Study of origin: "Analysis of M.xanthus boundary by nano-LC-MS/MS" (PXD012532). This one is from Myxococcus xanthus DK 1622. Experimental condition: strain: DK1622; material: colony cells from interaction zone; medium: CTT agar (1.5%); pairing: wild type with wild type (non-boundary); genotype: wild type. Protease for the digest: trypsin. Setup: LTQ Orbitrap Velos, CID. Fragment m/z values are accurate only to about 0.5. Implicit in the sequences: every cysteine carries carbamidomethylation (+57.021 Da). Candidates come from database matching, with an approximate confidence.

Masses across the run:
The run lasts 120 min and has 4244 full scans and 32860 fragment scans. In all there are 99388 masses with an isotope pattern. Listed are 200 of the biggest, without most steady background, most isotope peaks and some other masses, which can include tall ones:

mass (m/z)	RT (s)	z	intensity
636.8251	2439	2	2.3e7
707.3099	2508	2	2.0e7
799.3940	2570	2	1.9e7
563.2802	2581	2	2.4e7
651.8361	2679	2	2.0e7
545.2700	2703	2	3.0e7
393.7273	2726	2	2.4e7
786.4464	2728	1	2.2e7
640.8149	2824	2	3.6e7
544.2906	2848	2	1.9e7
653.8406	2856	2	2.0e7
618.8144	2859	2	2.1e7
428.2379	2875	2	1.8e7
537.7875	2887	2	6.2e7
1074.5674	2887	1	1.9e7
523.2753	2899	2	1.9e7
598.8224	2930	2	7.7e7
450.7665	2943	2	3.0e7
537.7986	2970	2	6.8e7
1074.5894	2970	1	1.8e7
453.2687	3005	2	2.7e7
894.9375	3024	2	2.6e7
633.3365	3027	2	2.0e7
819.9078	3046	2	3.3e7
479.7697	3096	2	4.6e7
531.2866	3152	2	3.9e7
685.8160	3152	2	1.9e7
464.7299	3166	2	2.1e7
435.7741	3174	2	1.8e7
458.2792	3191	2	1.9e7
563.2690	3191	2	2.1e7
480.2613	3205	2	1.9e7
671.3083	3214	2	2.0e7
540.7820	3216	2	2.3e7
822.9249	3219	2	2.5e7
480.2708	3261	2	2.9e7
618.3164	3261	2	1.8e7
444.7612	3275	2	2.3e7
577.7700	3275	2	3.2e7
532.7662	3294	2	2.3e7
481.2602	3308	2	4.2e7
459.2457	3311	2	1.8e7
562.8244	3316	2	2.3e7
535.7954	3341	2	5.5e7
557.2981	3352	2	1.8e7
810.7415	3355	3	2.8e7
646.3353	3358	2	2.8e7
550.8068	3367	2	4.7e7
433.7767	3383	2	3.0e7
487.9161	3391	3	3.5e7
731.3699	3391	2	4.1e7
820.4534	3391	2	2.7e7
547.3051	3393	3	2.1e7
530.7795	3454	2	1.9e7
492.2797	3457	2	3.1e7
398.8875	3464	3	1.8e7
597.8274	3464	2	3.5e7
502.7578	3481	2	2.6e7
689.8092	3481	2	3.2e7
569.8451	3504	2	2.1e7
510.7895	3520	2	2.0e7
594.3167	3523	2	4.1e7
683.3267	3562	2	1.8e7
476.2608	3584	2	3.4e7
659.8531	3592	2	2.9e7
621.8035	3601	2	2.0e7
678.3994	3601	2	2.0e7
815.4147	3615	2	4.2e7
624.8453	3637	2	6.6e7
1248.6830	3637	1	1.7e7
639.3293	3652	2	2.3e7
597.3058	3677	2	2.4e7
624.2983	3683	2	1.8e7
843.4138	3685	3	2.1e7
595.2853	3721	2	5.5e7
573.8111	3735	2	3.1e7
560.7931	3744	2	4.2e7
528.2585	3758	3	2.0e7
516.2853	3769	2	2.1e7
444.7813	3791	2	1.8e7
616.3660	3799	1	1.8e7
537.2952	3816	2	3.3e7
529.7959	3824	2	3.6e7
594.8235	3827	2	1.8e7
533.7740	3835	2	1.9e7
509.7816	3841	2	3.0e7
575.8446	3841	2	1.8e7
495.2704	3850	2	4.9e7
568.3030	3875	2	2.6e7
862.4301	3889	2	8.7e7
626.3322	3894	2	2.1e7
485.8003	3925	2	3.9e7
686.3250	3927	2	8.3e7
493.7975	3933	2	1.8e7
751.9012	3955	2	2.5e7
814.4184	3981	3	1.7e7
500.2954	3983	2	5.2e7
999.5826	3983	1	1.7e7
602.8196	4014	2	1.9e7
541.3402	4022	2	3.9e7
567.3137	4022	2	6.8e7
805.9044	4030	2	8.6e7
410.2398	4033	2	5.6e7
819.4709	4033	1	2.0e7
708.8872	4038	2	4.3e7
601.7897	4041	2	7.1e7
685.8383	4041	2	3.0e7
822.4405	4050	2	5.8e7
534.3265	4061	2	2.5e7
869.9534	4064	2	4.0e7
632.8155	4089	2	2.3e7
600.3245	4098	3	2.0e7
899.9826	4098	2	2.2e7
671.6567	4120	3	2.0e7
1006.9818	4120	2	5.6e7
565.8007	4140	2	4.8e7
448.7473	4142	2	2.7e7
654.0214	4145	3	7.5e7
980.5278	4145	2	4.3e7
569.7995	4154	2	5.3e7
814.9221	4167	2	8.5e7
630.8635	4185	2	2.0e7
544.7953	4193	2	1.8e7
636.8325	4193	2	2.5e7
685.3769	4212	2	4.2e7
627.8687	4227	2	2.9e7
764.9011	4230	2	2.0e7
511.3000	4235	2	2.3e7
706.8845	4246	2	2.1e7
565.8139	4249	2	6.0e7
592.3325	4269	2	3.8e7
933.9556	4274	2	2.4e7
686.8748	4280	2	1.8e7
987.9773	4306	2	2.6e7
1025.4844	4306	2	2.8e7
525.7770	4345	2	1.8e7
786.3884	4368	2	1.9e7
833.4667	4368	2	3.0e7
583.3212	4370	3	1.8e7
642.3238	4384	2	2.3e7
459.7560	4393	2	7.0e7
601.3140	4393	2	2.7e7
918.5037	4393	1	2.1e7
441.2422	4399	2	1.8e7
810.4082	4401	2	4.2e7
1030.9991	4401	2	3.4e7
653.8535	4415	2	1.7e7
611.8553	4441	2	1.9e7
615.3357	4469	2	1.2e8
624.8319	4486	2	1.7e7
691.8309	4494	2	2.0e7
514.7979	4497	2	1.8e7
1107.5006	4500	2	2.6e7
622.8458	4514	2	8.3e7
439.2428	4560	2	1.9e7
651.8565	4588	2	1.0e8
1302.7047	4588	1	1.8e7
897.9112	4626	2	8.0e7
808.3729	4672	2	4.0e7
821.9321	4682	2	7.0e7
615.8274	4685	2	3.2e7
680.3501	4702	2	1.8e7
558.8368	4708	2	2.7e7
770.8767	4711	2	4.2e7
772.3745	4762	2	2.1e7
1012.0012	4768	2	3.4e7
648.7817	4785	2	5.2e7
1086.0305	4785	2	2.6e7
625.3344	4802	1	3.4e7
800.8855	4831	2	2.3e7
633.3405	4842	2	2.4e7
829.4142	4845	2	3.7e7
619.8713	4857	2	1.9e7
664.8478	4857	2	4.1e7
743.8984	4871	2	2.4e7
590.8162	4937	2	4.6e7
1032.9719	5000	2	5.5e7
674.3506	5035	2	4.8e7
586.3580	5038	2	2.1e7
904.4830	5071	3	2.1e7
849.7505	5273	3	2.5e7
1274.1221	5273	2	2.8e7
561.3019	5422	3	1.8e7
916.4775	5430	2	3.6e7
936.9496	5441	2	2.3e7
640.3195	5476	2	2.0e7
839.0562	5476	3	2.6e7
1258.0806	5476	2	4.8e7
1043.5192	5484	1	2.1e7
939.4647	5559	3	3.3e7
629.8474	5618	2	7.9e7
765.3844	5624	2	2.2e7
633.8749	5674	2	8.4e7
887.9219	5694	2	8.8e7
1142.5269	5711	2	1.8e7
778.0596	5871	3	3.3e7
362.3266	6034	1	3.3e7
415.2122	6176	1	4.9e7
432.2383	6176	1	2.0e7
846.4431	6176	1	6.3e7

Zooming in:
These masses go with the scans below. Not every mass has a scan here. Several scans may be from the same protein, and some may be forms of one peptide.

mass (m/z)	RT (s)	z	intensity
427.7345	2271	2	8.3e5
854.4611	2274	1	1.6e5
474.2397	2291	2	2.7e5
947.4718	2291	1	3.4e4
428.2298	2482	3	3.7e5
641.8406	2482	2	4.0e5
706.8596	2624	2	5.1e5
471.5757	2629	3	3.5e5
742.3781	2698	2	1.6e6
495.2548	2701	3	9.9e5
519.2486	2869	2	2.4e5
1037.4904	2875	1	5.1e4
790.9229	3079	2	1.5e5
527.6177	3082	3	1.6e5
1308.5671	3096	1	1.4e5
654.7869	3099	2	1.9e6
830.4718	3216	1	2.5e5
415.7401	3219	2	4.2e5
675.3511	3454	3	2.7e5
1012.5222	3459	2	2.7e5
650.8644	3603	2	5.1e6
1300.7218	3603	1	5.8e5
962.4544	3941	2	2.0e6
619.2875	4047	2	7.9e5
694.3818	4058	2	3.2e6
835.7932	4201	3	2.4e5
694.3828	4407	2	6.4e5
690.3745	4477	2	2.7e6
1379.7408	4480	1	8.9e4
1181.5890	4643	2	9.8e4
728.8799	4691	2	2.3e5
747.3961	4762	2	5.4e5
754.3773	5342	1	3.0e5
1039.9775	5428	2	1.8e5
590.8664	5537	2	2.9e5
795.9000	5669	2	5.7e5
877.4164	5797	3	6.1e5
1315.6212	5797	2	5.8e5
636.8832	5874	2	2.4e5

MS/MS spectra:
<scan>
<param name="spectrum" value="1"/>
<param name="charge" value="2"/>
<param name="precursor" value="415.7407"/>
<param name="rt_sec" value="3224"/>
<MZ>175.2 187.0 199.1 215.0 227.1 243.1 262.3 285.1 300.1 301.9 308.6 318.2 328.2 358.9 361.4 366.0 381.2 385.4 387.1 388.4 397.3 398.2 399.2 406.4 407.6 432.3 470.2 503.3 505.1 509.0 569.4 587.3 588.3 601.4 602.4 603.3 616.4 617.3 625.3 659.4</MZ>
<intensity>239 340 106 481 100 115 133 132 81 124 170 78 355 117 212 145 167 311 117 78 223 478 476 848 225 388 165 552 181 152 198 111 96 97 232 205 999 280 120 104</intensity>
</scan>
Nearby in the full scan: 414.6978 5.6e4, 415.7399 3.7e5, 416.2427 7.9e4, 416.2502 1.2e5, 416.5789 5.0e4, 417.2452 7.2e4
Rank 1: DVLAAVSR
Conf.: very high
Protein: Uncharacterized protein (MXAN_5685, Q1D0K0)
What each peak is: y(6) (616.4); precursor-H2O++ (406.4); y(5) (503.3); b(2) (215.0); y(4) (432.3); b(3) (328.2); a(2) (187.0); y(6) isotope (617.3); y(1) (175.2); b(6) (569.4); b(4)-H2O (381.2); b(5) (470.2); y(2) (262.3); a(3) (300.1)

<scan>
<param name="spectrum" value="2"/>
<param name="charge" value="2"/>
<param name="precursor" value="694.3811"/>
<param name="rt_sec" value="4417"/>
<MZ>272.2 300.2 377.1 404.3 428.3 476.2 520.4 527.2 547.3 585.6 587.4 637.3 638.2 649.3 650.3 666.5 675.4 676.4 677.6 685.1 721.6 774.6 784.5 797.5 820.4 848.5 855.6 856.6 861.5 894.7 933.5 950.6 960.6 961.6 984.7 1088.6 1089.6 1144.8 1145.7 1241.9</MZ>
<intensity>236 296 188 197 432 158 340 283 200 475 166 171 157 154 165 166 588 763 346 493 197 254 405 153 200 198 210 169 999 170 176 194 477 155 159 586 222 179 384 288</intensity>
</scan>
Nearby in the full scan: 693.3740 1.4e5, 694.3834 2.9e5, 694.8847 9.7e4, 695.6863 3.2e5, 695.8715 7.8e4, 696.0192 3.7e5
Rank 1: LWQVSEQLTGVK
Conf.: very high
Protein: Oxidoreductase, short chain dehydrogenase/reductase family (MXAN_0865, Q1DDZ7)
What each peak is: y(8) (861.5); y(10) (1088.6); precursor-H2O++ (685.1); y(9) (960.6); b(3) (428.3); b(2) (300.2); b(4) (527.2); y(7) (774.6); a(2) (272.2); y(10) isotope (1089.6); y(4) (404.3); y(9) isotope (961.6)

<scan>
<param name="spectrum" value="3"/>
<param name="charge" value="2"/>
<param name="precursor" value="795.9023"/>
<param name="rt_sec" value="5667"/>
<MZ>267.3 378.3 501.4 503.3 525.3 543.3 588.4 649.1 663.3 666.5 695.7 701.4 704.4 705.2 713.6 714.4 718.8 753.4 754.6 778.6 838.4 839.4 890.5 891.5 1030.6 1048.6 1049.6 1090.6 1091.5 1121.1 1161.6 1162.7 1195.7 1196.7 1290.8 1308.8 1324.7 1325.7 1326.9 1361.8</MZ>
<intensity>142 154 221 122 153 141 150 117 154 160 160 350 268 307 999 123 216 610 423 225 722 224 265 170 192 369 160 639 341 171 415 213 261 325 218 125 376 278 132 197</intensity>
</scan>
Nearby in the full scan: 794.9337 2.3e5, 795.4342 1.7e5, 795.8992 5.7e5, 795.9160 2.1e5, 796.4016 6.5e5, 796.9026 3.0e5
Rank 1: GPQFASLHPLFETF
Conf.: very high
Protein: Dps family protein (MXAN_1562, Q1DC09)
What each peak is: b(13)++ (713.6); b(8) (838.4); y(9) (1090.6); y(6) (753.4); y(10) (1161.6); b(12) (1324.7); b(10) (1048.6); b(7) (701.4); y(9) isotope (1091.5); b(12) isotope (1325.7); y(7) (890.5); b(11) (1195.7); b(8) isotope (839.4); b(5) (501.4); y(11)-H2O (1290.8); y(10) isotope (1162.7); b(10)-H2O (1030.6); y(7) isotope (891.5); b(10) isotope (1049.6); y(3)-H2O (378.3); y(4)-H2O (525.3); b(6) (588.4); y(2) (267.3); y(4) (543.3); y(11) (1308.8)

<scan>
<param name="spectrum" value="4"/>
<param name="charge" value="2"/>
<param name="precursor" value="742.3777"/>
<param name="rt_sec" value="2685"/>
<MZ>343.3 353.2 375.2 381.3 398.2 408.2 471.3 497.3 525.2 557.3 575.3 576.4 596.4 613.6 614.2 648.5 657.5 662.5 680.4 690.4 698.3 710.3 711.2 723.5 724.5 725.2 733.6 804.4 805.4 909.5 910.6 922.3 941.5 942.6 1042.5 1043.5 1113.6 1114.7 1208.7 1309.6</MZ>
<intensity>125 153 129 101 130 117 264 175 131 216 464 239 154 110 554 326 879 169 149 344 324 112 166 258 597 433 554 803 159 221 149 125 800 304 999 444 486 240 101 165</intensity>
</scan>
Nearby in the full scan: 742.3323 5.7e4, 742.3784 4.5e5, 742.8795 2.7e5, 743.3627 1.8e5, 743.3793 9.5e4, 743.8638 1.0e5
Rank 1: AVSLATHNDSIAER
Conf.: very high
Protein: Dps family protein (MXAN_1562, Q1DC09)
What each peak is: y(9) (1042.5); y(12)++ (657.5); y(7) (804.4); y(8) (941.5); y(11)++ (614.2); precursor-H2O++ (733.6); y(10) (1113.6); y(5) (575.3); y(9) isotope (1043.5); y(6) (690.4); y(8) isotope (942.6); y(4)-NH3 or y(8)++ (471.3); y(10) isotope (1114.7); b(9) (909.5); y(10)++ or y(5)-H2O (557.3); b(13) (1309.6); y(7) isotope (805.4); b(4)-H2O (353.2); b(9) isotope (910.6); b(7) (680.4); b(6)-H2O (525.2); y(3) (375.2); a(4) (343.3); y(11)-H2O (1208.7)

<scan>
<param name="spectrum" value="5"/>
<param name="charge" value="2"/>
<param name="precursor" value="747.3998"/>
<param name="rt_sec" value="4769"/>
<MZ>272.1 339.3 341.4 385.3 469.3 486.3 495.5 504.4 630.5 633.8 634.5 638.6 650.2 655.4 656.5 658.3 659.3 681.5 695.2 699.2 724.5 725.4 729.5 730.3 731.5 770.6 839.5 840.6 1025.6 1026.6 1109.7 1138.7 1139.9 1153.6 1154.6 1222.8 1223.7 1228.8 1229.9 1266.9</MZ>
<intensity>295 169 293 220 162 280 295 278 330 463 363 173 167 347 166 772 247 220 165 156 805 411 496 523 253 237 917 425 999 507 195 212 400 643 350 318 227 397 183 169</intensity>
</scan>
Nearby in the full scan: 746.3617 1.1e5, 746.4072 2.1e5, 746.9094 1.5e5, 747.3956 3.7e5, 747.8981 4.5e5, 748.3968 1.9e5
Rank 1: NIIQWDPNQLPR
Conf.: very high
Protein: Uncharacterized protein (MXAN_5685, Q1D0K0)
What each peak is: y(8) (1025.6); y(7) (839.5); y(6) (724.5); y(9) (1153.6); y(8) isotope (1026.6); y(10)++ (633.8); y(7) isotope (840.6); y(6) isotope (725.4); y(9) isotope (1154.6); b(5) (655.4); b(10) (1222.8); b(3) (341.4); y(8)-H2O++ (504.4); b(10) isotope (1223.7); y(11)-H2O++ (681.5); y(3) (385.3); b(9) (1109.7); y(10) (1266.9); b(5) isotope (656.5); b(4) (469.3)

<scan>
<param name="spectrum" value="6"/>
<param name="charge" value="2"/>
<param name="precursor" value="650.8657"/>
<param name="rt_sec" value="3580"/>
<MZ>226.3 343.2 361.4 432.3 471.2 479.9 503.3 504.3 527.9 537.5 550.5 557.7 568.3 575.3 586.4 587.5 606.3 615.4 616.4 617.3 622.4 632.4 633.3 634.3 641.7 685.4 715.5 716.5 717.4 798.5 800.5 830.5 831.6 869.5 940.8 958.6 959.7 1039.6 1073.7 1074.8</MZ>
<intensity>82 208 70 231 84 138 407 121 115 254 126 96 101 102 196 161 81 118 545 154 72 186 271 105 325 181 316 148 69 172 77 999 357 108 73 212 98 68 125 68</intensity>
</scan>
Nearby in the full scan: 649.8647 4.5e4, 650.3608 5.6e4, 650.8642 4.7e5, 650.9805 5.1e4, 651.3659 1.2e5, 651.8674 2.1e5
Relative to scan 1, the neutral mass is about 470.25 Da heavier. Shared peaks include scan 1's y(4), y(5) and y(6). Shifted by that mass: scan 1's b(2) to 685.4 (b(7) here), b(3) to 798.5 (b(8) here), b(6) to 1039.6 (b(11) here).
Rank 1: AGVDKDVLAAVSR
Conf.: very high
Protein: Uncharacterized protein (MXAN_5685, Q1D0K0)
What each peak is: y(8) (830.5); y(6) (616.4); y(5) (503.3); y(8) isotope (831.6); precursor-H2O++ (641.7); y(7) (715.5); y(10)++ (537.5); y(4) (432.3); y(9) (958.6); b(4) (343.2); b(6) (586.4); b(7) (685.4); b(8) (798.5); y(6) isotope (617.3); y(7) isotope (716.5); y(9)++ (479.9); y(10) (1073.7); y(5) isotope (504.3); y(12)++ (615.4); b(9) (869.5); b(6)-H2O (568.3); y(9) isotope (959.7); b(5) (471.2); y(3) (361.4); y(10) isotope (1074.8); b(11) (1039.6)

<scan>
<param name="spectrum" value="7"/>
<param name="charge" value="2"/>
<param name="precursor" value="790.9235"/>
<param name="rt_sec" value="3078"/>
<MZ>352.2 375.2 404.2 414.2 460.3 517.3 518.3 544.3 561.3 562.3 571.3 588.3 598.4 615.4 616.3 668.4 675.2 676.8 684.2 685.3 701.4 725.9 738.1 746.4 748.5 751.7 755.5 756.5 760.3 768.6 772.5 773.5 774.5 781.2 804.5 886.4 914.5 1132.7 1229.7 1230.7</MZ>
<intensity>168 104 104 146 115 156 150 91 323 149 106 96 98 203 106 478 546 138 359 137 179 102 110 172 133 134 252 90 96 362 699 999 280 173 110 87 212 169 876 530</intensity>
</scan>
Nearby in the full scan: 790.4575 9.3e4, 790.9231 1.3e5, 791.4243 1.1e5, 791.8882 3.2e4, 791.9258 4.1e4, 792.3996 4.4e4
Rank 1: LTHPSQLTAQELSR
Conf.: high
Protein: Uncharacterized protein (MXAN_5685, Q1D0K0)
What each peak is: y(11) (1229.7); y(11) isotope (1230.7); y(12)++ (684.2); y(5)-NH3 or y(11)++ (615.4); y(10) (1132.7); b(3) (352.2); y(7) (804.5); y(3) (375.2)

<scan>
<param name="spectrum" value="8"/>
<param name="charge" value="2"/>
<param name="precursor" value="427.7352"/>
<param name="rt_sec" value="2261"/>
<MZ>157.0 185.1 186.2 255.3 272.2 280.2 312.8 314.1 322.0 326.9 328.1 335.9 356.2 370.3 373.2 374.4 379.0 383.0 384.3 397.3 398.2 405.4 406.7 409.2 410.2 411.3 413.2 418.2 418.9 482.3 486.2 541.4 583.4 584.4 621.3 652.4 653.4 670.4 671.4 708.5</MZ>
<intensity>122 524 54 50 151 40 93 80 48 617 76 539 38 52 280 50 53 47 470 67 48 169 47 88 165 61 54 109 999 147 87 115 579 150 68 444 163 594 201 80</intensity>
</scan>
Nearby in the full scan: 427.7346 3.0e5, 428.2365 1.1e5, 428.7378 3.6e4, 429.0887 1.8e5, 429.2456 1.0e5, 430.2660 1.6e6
Rank 1: SPSPLPEK
Conf.: very high
Protein: Dps family protein (MXAN_1562, Q1DC09)
What each peak is: precursor-H2O++ (418.9); y(6) (670.4); y(5) (583.4); y(6)++ (335.9); b(2) (185.1); y(7)++ (384.3); y(3) (373.2); y(6) isotope (671.4); b(3) (272.2); y(5) isotope (584.4); b(5) (482.3); a(2) (157.0); y(4) (486.2); b(7) (708.5); y(3) isotope (374.4); y(3)-NH3 (356.2)

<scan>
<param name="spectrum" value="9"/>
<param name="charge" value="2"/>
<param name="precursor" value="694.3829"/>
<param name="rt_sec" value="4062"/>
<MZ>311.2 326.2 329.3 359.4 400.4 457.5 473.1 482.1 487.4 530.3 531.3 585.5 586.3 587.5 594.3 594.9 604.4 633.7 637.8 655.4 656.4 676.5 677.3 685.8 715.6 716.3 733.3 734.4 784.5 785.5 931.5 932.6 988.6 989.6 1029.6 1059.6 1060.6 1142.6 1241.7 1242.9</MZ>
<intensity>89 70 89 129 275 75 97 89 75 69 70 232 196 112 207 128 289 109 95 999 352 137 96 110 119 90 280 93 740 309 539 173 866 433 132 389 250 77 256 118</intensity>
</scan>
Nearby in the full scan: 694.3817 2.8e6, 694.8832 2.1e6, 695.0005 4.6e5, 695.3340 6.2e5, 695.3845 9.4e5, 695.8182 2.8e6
Rank 1: LSQAGFEPAQLVK
Conf.: low
Runners-up: LSQAGFEPAQIVK - low
I/L variants: identical fragment masses.
Protein: Uncharacterized protein (MXAN_5685, Q1D0K0)
What each peak is (first sequence): y(6) (655.4); y(9) (988.6); y(7) (784.5); y(8) (931.5); y(9) isotope (989.6); y(10) (1059.6); y(6) isotope (656.4); y(7) isotope (785.5); b(6) (604.4); b(7) (733.3); b(4) (400.4); b(12) (1241.7); y(10) isotope (1060.6); y(11)-H2O++ (585.5); y(11)++ (594.3); b(6)-H2O (586.3); y(8) isotope (932.6); b(10) (1029.6); y(3) (359.4); b(12) isotope (1242.9); y(12)++ (637.8); b(7) isotope (734.4); b(3) (329.3); b(3)-H2O (311.2); b(11) (1142.6); y(4) (487.4); y(10)++ (530.3)

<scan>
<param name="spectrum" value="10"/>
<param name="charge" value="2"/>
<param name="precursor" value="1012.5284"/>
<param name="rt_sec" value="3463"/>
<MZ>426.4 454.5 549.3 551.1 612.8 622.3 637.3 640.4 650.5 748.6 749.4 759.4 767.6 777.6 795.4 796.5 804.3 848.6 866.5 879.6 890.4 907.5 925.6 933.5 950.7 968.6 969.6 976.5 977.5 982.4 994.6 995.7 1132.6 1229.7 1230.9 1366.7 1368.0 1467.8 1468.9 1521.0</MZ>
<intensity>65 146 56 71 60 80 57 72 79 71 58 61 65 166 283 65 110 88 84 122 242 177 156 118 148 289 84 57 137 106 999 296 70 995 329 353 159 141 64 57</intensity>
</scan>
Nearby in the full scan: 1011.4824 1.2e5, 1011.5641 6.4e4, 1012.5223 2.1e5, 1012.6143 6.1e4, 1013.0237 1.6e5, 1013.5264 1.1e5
Relative to scan 7, this peptide measures about 443.21 Da heavier. The peaks in common include scan 7's y(7), y(10) and y(11). Moved by the same mass: scan 7's b(3) to 795.4 (b(8) here).
Rank 1: SASPTLTHPSQLTAQELSR
Conf.: very high
Protein: Uncharacterized protein (MXAN_5685, Q1D0K0)
What each peak is: y(11) (1229.7); y(12) (1366.7); b(8) (795.4); y(16)++ (890.4); b(18)++ (925.6); y(13) (1467.8); y(17)++ (933.5); y(7) (804.3); b(7)-H2O (640.4); y(10) (1132.6); b(8) isotope (796.5); a(8) (767.6); y(13) isotope (1468.9)

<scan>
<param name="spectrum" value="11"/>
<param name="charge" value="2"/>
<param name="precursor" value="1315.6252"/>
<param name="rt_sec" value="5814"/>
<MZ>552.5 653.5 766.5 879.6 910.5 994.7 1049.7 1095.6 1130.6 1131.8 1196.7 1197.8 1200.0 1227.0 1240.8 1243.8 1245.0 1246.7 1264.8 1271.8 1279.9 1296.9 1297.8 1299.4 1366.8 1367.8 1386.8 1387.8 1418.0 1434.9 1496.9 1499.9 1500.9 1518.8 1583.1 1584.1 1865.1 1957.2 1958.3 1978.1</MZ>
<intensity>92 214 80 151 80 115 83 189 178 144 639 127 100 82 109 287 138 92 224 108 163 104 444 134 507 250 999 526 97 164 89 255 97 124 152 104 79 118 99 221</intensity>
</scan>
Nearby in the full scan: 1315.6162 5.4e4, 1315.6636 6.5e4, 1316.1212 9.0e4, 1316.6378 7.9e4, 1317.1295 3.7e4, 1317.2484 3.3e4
Rank 1: ALFVENGDSDSEGLTTDIITEFEK
Conf.: high
Protein: Dps family protein (MXAN_1562, Q1DC09)
What each peak is: y(10) (1196.7); y(12) (1366.8); y(12) isotope (1367.8); b(12) (1264.8); b(19) (1978.1); y(5) (653.5); y(9) (1095.6); b(14) (1434.9); y(14) (1583.1); y(7) (879.6); y(10) isotope (1197.8); b(15)-NH3 (1518.8); y(18) (1957.2); y(8) (994.7); y(14) isotope (1584.1); y(18) isotope (1958.3); b(14)-NH3 (1418.0); y(4) (552.5); b(12)-H2O (1246.7); y(6) (766.5); b(18) (1865.1)

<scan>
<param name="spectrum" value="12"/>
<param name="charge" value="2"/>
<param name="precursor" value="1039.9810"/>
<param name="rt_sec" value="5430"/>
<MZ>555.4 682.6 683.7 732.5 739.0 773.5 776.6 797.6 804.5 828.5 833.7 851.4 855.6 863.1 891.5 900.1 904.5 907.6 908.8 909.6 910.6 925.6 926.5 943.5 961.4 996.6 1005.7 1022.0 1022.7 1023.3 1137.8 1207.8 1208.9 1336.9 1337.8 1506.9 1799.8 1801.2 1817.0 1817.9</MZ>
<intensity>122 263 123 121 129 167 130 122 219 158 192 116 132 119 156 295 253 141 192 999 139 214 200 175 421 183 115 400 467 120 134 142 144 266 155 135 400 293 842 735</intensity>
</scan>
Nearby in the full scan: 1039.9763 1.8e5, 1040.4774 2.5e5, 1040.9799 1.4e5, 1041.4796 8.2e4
Rank 1: QVTEDGLEATMATNHFAPF
Conf.: very high
Protein: Oxidoreductase, short chain dehydrogenase/reductase family (MXAN_0865, Q1DDZ7)
What each peak is: b(17) (1817.0); b(17) isotope (1817.9); y(12) (1336.9); y(8) (904.5); b(9)-H2O (925.6); y(7) (833.7); b(9) (943.5); y(12) isotope (1337.8); y(11) (1207.8); y(14) (1506.9); b(8)-NH3 (855.6); b(5)-H2O (555.4); y(6) (732.5)

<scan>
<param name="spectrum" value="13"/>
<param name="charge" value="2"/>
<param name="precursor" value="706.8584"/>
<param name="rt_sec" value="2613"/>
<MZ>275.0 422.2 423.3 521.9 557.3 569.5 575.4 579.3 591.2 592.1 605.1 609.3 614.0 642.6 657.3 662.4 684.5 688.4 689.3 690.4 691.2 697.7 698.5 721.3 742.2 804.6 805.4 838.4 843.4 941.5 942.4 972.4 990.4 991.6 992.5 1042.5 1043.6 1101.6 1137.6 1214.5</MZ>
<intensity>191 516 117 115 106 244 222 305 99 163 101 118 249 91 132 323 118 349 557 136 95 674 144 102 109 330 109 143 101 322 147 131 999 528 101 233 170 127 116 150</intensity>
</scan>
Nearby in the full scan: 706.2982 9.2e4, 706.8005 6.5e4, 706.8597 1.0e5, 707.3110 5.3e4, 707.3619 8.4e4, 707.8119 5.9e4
Against scan 4, this peptide measures about 71.04 Da lighter. Shared peaks include that scan's y(5), y(6), y(7), y(8), y(9), y(11)++ and y(12)++. Shifted by that mass: scan 4's b(7) to 609.3 (b(6) here), b(9) to 838.4 (b(8) here).
Rank 1: VSLATHNDSIAER
Conf.: very high
Protein: Dps family protein (MXAN_1562, Q1DC09)
What each peak is: precursor-H2O++ (697.7); y(7) (804.6); y(8) (941.5); y(11)++ (614.0); y(9) (1042.5); y(5) (575.4); y(9) isotope (1043.6); y(8) isotope (942.4); b(8) (838.4); y(6) (690.4); y(12)++ (657.3); b(6) (609.3); y(9)++ (521.9); y(7) isotope (805.4); y(5)-H2O or y(10)++ (557.3)

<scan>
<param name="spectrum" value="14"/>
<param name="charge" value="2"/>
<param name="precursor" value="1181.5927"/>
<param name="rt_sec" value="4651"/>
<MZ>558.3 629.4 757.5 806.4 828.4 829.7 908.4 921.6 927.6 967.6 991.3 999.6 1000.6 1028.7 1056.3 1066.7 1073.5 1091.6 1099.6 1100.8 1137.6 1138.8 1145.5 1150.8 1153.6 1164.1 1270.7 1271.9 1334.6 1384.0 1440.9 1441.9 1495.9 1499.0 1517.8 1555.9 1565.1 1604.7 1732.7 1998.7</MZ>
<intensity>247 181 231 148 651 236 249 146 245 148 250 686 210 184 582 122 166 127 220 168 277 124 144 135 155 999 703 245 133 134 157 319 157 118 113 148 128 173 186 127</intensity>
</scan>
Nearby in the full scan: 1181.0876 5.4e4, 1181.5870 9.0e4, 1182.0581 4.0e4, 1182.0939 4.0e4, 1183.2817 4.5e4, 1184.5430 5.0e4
Rank 1: SYLPDTEDGLGNATVAQGVGAGLR selected as M+1
Conf.: very high
Protein: Outer membrane protein, OMP85 family (MXAN_2323, Q1D9Y0)
What each peak is: y(14) (1270.7); y(21)++ (999.6); y(9) (828.4); y(22)++ (1056.3); y(23)++ (1137.6); b(5)-H2O (558.3); y(10) (927.6); y(14) isotope (1271.9); y(8) (757.5); y(12) (1099.6); b(17) (1732.7); y(11) (1028.7); y(7) (629.4); b(16) (1604.7); b(10)-H2O (1073.5); y(16) (1440.9); b(7) (806.4); y(17) (1555.9); b(8) (921.6); y(15) (1384.0); b(10) (1091.6)

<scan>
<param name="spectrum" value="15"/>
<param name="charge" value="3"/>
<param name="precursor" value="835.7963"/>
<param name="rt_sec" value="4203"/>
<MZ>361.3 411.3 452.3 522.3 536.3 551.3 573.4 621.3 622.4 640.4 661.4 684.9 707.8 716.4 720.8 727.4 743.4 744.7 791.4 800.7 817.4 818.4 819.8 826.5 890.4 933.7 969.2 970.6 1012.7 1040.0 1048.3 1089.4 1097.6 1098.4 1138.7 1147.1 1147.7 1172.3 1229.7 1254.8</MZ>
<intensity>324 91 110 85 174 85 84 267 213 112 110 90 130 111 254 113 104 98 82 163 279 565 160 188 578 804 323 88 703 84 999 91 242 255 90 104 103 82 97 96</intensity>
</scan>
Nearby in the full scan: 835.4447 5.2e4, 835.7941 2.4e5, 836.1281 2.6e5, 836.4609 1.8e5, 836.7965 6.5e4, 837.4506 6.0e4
Relative to scan 10, the neutral mass is about 481.32 Da heavier. The peaks in common include scan 10's y(11), y(16)++ and y(17)++.
Rank 1: VLVVASASPTLTHPSQLTAQELSR
Conf.: high
Protein: Uncharacterized protein (MXAN_5685, Q1D0K0)
What each peak is: y(20)++ (1048.3); y(17)++ (933.7); y(19)++ (1012.7); y(16)++ (890.4); y(18)++ (969.2); y(21)++ (1097.6); b(8) (727.4); b(7) (640.4); y(22)++ (1147.1); y(11) (1229.7); b(4) (411.3); b(6)-H2O (551.3); y(14)++ (791.4)

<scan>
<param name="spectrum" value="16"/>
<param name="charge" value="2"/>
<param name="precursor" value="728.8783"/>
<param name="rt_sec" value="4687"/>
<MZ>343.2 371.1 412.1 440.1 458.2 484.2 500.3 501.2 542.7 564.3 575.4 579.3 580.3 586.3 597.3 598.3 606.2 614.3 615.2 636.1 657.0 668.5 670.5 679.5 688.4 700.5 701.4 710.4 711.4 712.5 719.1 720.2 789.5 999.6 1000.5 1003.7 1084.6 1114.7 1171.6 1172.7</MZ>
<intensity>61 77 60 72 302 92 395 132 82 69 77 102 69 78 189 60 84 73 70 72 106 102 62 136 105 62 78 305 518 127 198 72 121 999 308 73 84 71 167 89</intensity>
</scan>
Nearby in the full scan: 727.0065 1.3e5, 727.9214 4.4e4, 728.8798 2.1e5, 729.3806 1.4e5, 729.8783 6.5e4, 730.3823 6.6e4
Rank 1: VGEGDPLTLEDLAK
Conf.: very high
Protein: Outer membrane protein, OMP85 family (MXAN_2323, Q1D9Y0)
What each peak is: y(9) (999.6); y(9)++ (500.3); y(9) isotope (1000.5); b(5) (458.2); y(11) (1171.6); y(13)++ (679.5); y(7) (789.5); y(6) (688.4); b(7) (668.5); y(11) isotope (1172.7); y(11)++ (586.3); y(5) (575.4); b(5)-H2O (440.1); y(10) (1114.7); b(4) (343.2)

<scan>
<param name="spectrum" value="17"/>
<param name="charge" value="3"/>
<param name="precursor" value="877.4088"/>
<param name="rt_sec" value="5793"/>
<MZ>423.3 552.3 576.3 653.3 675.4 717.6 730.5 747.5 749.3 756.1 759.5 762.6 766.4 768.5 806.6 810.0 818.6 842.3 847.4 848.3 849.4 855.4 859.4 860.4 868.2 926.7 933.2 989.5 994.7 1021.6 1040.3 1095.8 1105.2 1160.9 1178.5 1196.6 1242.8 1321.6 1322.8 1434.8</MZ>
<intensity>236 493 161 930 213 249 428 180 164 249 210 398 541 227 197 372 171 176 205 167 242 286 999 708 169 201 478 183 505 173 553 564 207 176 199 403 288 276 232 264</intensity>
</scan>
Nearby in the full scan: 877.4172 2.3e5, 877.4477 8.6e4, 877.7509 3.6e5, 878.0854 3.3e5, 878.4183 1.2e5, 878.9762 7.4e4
The same neutral mass as scan 11, in a different charge state and at about the same time. The peaks in common include that scan's b(14), y(4), y(5), y(6), y(8) and y(10).
Rank 1: ALFVENGDSDSEGLTTDIITEFEK
Conf.: high
Protein: Dps family protein (MXAN_1562, Q1DC09)
What each peak is: y(5) (653.3); y(9) or b(21)-H2O++ (1095.8); b(20)++ (1040.3); y(6) (766.4); y(8) (994.7); y(4) (552.3); b(18)++ (933.2); y(10) (1196.6); b(16)-H2O++ (810.0); b(23)++ (1242.8); b(13) (1321.6); b(14) (1434.8); y(15)++ (849.4); y(3) (423.3); b(15)++ (768.5); b(15)-H2O++ (759.5); b(22)++ or y(10)-H2O (1178.5); b(19)++ (989.5); y(6)-NH3 (749.3)

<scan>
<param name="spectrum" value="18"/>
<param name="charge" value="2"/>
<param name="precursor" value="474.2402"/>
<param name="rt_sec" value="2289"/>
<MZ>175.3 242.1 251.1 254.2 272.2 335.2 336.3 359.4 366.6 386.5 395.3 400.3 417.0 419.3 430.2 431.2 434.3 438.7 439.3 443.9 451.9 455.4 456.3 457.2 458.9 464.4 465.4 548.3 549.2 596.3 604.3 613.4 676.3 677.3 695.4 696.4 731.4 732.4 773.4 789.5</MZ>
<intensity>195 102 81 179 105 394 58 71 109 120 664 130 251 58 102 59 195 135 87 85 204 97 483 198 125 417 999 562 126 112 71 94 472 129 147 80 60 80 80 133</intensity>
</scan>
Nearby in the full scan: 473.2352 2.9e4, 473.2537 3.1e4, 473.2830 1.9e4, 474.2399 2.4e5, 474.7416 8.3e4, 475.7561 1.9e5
Rank 1: ASLQNVCR
Conf.: very high
Protein: Uncharacterized protein (MXAN_5685, Q1D0K0)
What each peak is: precursor-H2O++ (465.4); y(6)++ (395.3); y(4) (548.3); y(5) (676.3); y(2) (335.2); y(3) (434.3); y(1) (175.3); b(3)-H2O (254.2); y(7)++ (438.7); y(6) (789.5); b(4) (400.3); y(5) isotope (677.3); y(4) isotope (549.2); b(6)-NH3 (596.3); b(3) (272.2); b(6) (613.4); b(7) (773.4)

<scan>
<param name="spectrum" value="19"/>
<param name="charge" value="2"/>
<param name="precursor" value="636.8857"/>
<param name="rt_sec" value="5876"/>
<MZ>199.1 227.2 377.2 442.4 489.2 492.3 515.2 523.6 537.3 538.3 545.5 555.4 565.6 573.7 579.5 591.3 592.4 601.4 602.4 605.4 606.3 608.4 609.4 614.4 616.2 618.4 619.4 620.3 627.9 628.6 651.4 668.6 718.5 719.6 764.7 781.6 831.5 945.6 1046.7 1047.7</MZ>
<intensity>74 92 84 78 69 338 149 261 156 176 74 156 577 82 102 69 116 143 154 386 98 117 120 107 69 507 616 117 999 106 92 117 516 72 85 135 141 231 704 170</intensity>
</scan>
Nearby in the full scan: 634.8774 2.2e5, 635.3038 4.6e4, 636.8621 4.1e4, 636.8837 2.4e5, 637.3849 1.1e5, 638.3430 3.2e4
Rank 1: LLTNLLLDVMK
Conf.: very high
Protein: Oxidoreductase, short chain dehydrogenase/reductase family (MXAN_0865, Q1DDZ7)
What each peak is: precursor-H2O++ (627.9); y(9) (1046.7); y(6) (718.5); y(5) (605.4); y(4) (492.3); y(8) (945.6); b(5)-NH3 (538.3); y(9) isotope (1047.7); b(5) (555.4); b(5)-H2O (537.3); y(7) (831.5); b(7) (781.6); b(6) (668.6); y(5) isotope (606.3); b(2) (227.2); b(6)-NH3 (651.4); y(3) (377.2); b(4) (442.4); a(2) (199.1); y(6) isotope (719.6)

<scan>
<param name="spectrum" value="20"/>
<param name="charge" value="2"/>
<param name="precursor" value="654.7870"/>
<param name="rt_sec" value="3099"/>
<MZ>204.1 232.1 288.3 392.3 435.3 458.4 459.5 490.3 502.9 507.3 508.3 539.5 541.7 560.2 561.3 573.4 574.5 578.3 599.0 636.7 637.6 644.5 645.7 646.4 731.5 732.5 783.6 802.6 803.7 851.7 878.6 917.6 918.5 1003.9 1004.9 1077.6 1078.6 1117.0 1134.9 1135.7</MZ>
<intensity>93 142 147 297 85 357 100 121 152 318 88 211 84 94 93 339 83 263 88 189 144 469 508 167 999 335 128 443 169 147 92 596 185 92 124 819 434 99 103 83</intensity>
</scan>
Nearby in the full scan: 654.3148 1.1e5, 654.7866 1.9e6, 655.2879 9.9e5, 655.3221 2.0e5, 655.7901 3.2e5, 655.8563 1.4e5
Rank 1: CACDASADGLIR
Conf.: very high
Protein: Uncharacterized protein (MXAN_5685, Q1D0K0)
What each peak is: y(7) (731.5); y(10) (1077.6); y(9) (917.6); precursor-H2O++ (645.7); y(6) (644.5); y(8) (802.6); y(10) isotope (1078.6); y(4) (458.4); y(5) (573.4); y(7) isotope (732.5); b(4) (507.3); b(3) (392.3); b(5) (578.3); y(10)++ (539.5); y(9) isotope (918.5); y(8) isotope (803.7); y(2) (288.3); b(2) (232.1); b(5)-H2O (560.2); a(2) (204.1); b(4) isotope (508.3); y(5) isotope (574.5)

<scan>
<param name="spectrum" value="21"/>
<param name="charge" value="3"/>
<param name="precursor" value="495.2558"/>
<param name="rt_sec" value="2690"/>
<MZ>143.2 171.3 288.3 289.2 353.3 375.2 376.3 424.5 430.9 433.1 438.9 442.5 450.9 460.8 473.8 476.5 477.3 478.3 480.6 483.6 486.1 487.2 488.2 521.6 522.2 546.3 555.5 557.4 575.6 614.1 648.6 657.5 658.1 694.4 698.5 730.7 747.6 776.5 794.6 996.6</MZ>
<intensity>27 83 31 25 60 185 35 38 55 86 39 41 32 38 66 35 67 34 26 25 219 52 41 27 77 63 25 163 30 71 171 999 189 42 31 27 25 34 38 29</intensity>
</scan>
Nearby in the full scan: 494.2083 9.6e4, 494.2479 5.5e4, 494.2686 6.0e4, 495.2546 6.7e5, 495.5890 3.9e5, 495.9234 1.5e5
Same neutral mass as scan 4, at another charge and at about the same time. The peaks in common include scan 4's y(3), y(5), y(11)++ and y(12)++.
Rank 1: AVSLATHNDSIAER
Conf.: very high
Protein: Dps family protein (MXAN_1562, Q1DC09)
What each peak is: y(12)++ (657.5); y(3) (375.2); y(12)-H2O++ (648.6); y(10)++ or y(5)-H2O (557.4); b(2) (171.3); y(11)++ (614.1); b(4)-H2O (353.3); b(5) (442.5); b(8) (794.6); b(5)-H2O (424.5); y(3) isotope (376.3); b(8)-H2O (776.5); y(5)++ (288.3); y(5) (575.6); b(10) (996.6); a(2) (143.2); b(11)++ (555.5)

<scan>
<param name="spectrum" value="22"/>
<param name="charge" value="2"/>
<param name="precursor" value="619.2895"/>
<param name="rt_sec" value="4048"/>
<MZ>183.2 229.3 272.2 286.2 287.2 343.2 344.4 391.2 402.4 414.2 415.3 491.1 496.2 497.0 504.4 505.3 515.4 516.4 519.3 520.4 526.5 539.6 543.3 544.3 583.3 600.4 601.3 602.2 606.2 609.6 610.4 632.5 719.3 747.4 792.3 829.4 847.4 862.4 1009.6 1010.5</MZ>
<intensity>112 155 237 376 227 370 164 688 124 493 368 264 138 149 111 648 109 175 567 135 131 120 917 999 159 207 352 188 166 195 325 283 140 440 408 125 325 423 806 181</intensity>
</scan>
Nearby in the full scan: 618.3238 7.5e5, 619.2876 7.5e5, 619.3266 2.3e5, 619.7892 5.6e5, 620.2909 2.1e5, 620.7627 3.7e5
Rank 1: LDFDDLQSER
Conf.: very high
Protein: Oxidoreductase, short chain dehydrogenase/reductase family (MXAN_0865, Q1DDZ7)
What each peak is: y(8) (1009.6); y(3) (391.2); y(8)++ (505.3); y(4) (519.3); y(6) (747.4); y(7) (862.4); y(2)-H2O (286.2); b(7) (847.4); precursor-H2O++ (610.4); y(5) (632.5); b(4) (491.1); y(8) isotope (1010.5); b(5) (606.2); b(2) (229.3); b(6) (719.3); y(8)-H2O++ (496.2); y(4) isotope (520.4); b(7)-H2O (829.4)

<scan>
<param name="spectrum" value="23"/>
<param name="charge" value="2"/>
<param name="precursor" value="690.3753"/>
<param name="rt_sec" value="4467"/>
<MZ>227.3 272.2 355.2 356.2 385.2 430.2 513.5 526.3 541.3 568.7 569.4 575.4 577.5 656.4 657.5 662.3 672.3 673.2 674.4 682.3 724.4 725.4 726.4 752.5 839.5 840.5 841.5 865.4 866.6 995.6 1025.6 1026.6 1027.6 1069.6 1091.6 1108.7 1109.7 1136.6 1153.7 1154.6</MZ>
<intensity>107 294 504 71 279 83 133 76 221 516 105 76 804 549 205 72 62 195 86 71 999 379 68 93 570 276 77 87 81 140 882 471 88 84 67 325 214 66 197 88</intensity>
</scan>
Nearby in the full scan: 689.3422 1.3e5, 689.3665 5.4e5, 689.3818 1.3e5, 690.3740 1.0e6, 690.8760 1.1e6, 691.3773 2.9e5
Compared with scan 5, this peptide measures about 114.05 Da lighter. The peaks in common include that scan's y(3), y(6), y(7), y(8) and y(9). Moved by the same mass: scan 5's b(3) to 227.3 (b(2) here), b(4) to 355.2 (b(3) here), b(5) to 541.3 (b(4) here), b(9) to 995.6 (b(8) here), b(10) to 1108.7 (b(9) here).
Rank 1: IIQWDPNQLPR
Conf.: very high
Protein: Uncharacterized protein (MXAN_5685, Q1D0K0)
What each peak is: y(6) (724.4); y(8) (1025.6); y(9)++ (577.5); y(7) (839.5); b(5) (656.4); b(3) (355.2); y(8) isotope (1026.6); y(6) isotope (725.4); b(9) (1108.7); y(2) (272.2); y(3) (385.2); y(7) isotope (840.5); b(4) (541.3); b(9) isotope (1109.7); b(5) isotope (657.5); y(9) (1153.7); b(8) (995.6); y(8)++ or y(4) (513.5); b(2) (227.3); y(9) isotope (1154.6); b(3) isotope (356.2); b(9)-NH3 (1091.6); y(9)-NH3 (1136.6)

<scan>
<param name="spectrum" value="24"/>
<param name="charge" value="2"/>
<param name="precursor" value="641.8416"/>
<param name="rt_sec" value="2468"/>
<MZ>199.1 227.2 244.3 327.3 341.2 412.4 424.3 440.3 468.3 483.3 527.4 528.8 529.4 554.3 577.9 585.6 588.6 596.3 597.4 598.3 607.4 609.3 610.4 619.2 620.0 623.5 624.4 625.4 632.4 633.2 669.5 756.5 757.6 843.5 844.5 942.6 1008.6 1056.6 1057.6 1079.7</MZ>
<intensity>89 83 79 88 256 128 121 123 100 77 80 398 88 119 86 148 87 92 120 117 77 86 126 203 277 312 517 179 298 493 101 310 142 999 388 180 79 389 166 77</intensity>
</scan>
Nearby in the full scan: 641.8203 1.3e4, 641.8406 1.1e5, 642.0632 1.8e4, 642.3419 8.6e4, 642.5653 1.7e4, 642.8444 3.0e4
Rank 1: IINVSSDAHAAGK
Conf.: very high
Protein: Oxidoreductase, short chain dehydrogenase/reductase family (MXAN_0865, Q1DDZ7)
What each peak is: y(9) (843.5); precursor-H2O++ (633.2); y(11)++ (528.8); y(11) (1056.6); y(9) isotope (844.5); y(8) (756.5); b(3) (341.2); y(10) (942.6); y(11) isotope (1057.6); y(12)++ (585.6); y(8) isotope (757.6); a(4) (412.4); b(4) (440.3); b(6)-NH3 (597.4); y(6) (554.3); y(7) (669.5); a(2) (199.1); b(2) (227.2); b(5) (527.4); b(10) (1008.6); b(11) (1079.7); y(5) (483.3)

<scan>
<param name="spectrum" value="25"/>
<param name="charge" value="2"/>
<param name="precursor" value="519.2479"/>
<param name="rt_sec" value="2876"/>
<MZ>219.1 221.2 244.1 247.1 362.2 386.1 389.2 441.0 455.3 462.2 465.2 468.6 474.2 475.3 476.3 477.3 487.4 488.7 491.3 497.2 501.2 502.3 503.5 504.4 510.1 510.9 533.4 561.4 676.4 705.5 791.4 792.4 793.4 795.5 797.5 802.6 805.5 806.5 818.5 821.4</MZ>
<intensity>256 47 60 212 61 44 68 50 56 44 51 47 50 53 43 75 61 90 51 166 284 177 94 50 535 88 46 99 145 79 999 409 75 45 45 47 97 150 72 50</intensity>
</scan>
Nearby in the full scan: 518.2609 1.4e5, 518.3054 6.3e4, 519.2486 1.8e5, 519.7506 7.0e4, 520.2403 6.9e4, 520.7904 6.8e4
Rank 1: FVDDGDITR
Conf.: very high
Protein: Uncharacterized protein (MXAN_5685, Q1D0K0)
What each peak is: y(7) (791.4); precursor-H2O++ (510.1); y(7) isotope (792.4); a(2) (219.1); b(2) (247.1); y(6) (676.4); y(5) (561.4); b(4) (477.3); y(3) (389.2); b(3) (362.2)

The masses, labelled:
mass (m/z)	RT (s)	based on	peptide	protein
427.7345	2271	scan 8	SPSPLPEK	Dps family protein (Q1DC09)
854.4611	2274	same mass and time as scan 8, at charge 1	SPSPLPEK	Dps family protein (Q1DC09)
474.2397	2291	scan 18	ASLQNVCR	Uncharacterized protein (Q1D0K0)
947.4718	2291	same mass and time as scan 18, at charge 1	ASLQNVCR	Uncharacterized protein (Q1D0K0)
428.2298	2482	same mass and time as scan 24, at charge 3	IINVSSDAHAAGK	Oxidoreductase, short chain dehydrogenase/reductase family (Q1DDZ7)
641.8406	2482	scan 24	IINVSSDAHAAGK	Oxidoreductase, short chain dehydrogenase/reductase family (Q1DDZ7)
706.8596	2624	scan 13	VSLATHNDSIAER	Dps family protein (Q1DC09)
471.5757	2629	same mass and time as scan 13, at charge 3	VSLATHNDSIAER	Dps family protein (Q1DC09)
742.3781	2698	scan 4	AVSLATHNDSIAER	Dps family protein (Q1DC09)
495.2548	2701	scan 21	AVSLATHNDSIAER	Dps family protein (Q1DC09)
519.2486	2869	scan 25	FVDDGDITR	Uncharacterized protein (Q1D0K0)
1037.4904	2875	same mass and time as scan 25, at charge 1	FVDDGDITR	Uncharacterized protein (Q1D0K0)
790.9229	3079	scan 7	LTHPSQLTAQELSR	Uncharacterized protein (Q1D0K0)
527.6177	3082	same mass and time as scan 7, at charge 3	LTHPSQLTAQELSR	Uncharacterized protein (Q1D0K0)
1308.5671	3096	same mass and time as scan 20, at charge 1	CACDASADGLIR	Uncharacterized protein (Q1D0K0)
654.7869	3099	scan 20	CACDASADGLIR	Uncharacterized protein (Q1D0K0)
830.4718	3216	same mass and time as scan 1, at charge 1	DVLAAVSR	Uncharacterized protein (Q1D0K0)
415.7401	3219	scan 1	DVLAAVSR	Uncharacterized protein (Q1D0K0)
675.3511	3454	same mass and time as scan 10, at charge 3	SASPTLTHPSQLTAQELSR	Uncharacterized protein (Q1D0K0)
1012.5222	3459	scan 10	SASPTLTHPSQLTAQELSR	Uncharacterized protein (Q1D0K0)
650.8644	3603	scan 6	AGVDKDVLAAVSR	Uncharacterized protein (Q1D0K0)
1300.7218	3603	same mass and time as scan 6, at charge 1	AGVDKDVLAAVSR	Uncharacterized protein (Q1D0K0)
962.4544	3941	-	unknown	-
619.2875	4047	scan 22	LDFDDLQSER	Oxidoreductase, short chain dehydrogenase/reductase family (Q1DDZ7)
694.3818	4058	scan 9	LSQAGFEPAQLVK (I or L uncertain)	Uncharacterized protein (Q1D0K0)
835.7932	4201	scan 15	VLVVASASPTLTHPSQLTAQELSR	Uncharacterized protein (Q1D0K0)
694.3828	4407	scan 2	LWQVSEQLTGVK	Oxidoreductase, short chain dehydrogenase/reductase family (Q1DDZ7)
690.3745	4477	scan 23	IIQWDPNQLPR	Uncharacterized protein (Q1D0K0)
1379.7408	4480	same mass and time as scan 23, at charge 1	IIQWDPNQLPR	Uncharacterized protein (Q1D0K0)
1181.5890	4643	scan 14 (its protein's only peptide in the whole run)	SYLPDTEDGLGNATVAQGVGAGLR selected as M+1	Outer membrane protein, OMP85 family (Q1D9Y0) (rests on one peptide)
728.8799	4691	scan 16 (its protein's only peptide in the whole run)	VGEGDPLTLEDLAK	Outer membrane protein, OMP85 family (Q1D9Y0) (rests on one peptide)
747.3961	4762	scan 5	NIIQWDPNQLPR	Uncharacterized protein (Q1D0K0)
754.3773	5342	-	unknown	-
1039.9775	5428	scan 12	QVTEDGLEATMATNHFAPF	Oxidoreductase, short chain dehydrogenase/reductase family (Q1DDZ7)
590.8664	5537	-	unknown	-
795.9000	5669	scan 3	GPQFASLHPLFETF	Dps family protein (Q1DC09)
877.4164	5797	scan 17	ALFVENGDSDSEGLTTDIITEFEK	Dps family protein (Q1DC09)
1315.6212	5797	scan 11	ALFVENGDSDSEGLTTDIITEFEK	Dps family protein (Q1DC09)
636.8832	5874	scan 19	LLTNLLLDVMK	Oxidoreductase, short chain dehydrogenase/reductase family (Q1DDZ7)

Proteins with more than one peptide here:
- Scans 1, 5, 6, 7, 9, 10, 15, 18, 20, 23 and 25: 11 peptides of Uncharacterized protein (MXAN_5685, Q1D0K0). These scans cover residues 42-53, 71-83, 90-101, 105-117, 149-157, 207-230 and 241-248 of its 275 residues.
- Scans 2, 12, 19, 22 and 24: 5 peptides of Oxidoreductase, short chain dehydrogenase/reductase family (MXAN_0865, Q1DDZ7). These scans cover residues 98-127, 134-156 and 268-279 of its 280 residues.
- Scans 3, 4, 8, 11, 13, 17 and 21: 5 peptides of Dps family protein (MXAN_1562, Q1DC09). These scans cover residues 4-11, 43-70 and 124-147 of its 158 residues.
- Scans 14 and 16: 2 peptides of Outer membrane protein, OMP85 family (MXAN_2323, Q1D9Y0). These scans cover residues 85-98 and 429-452 of its 487 residues.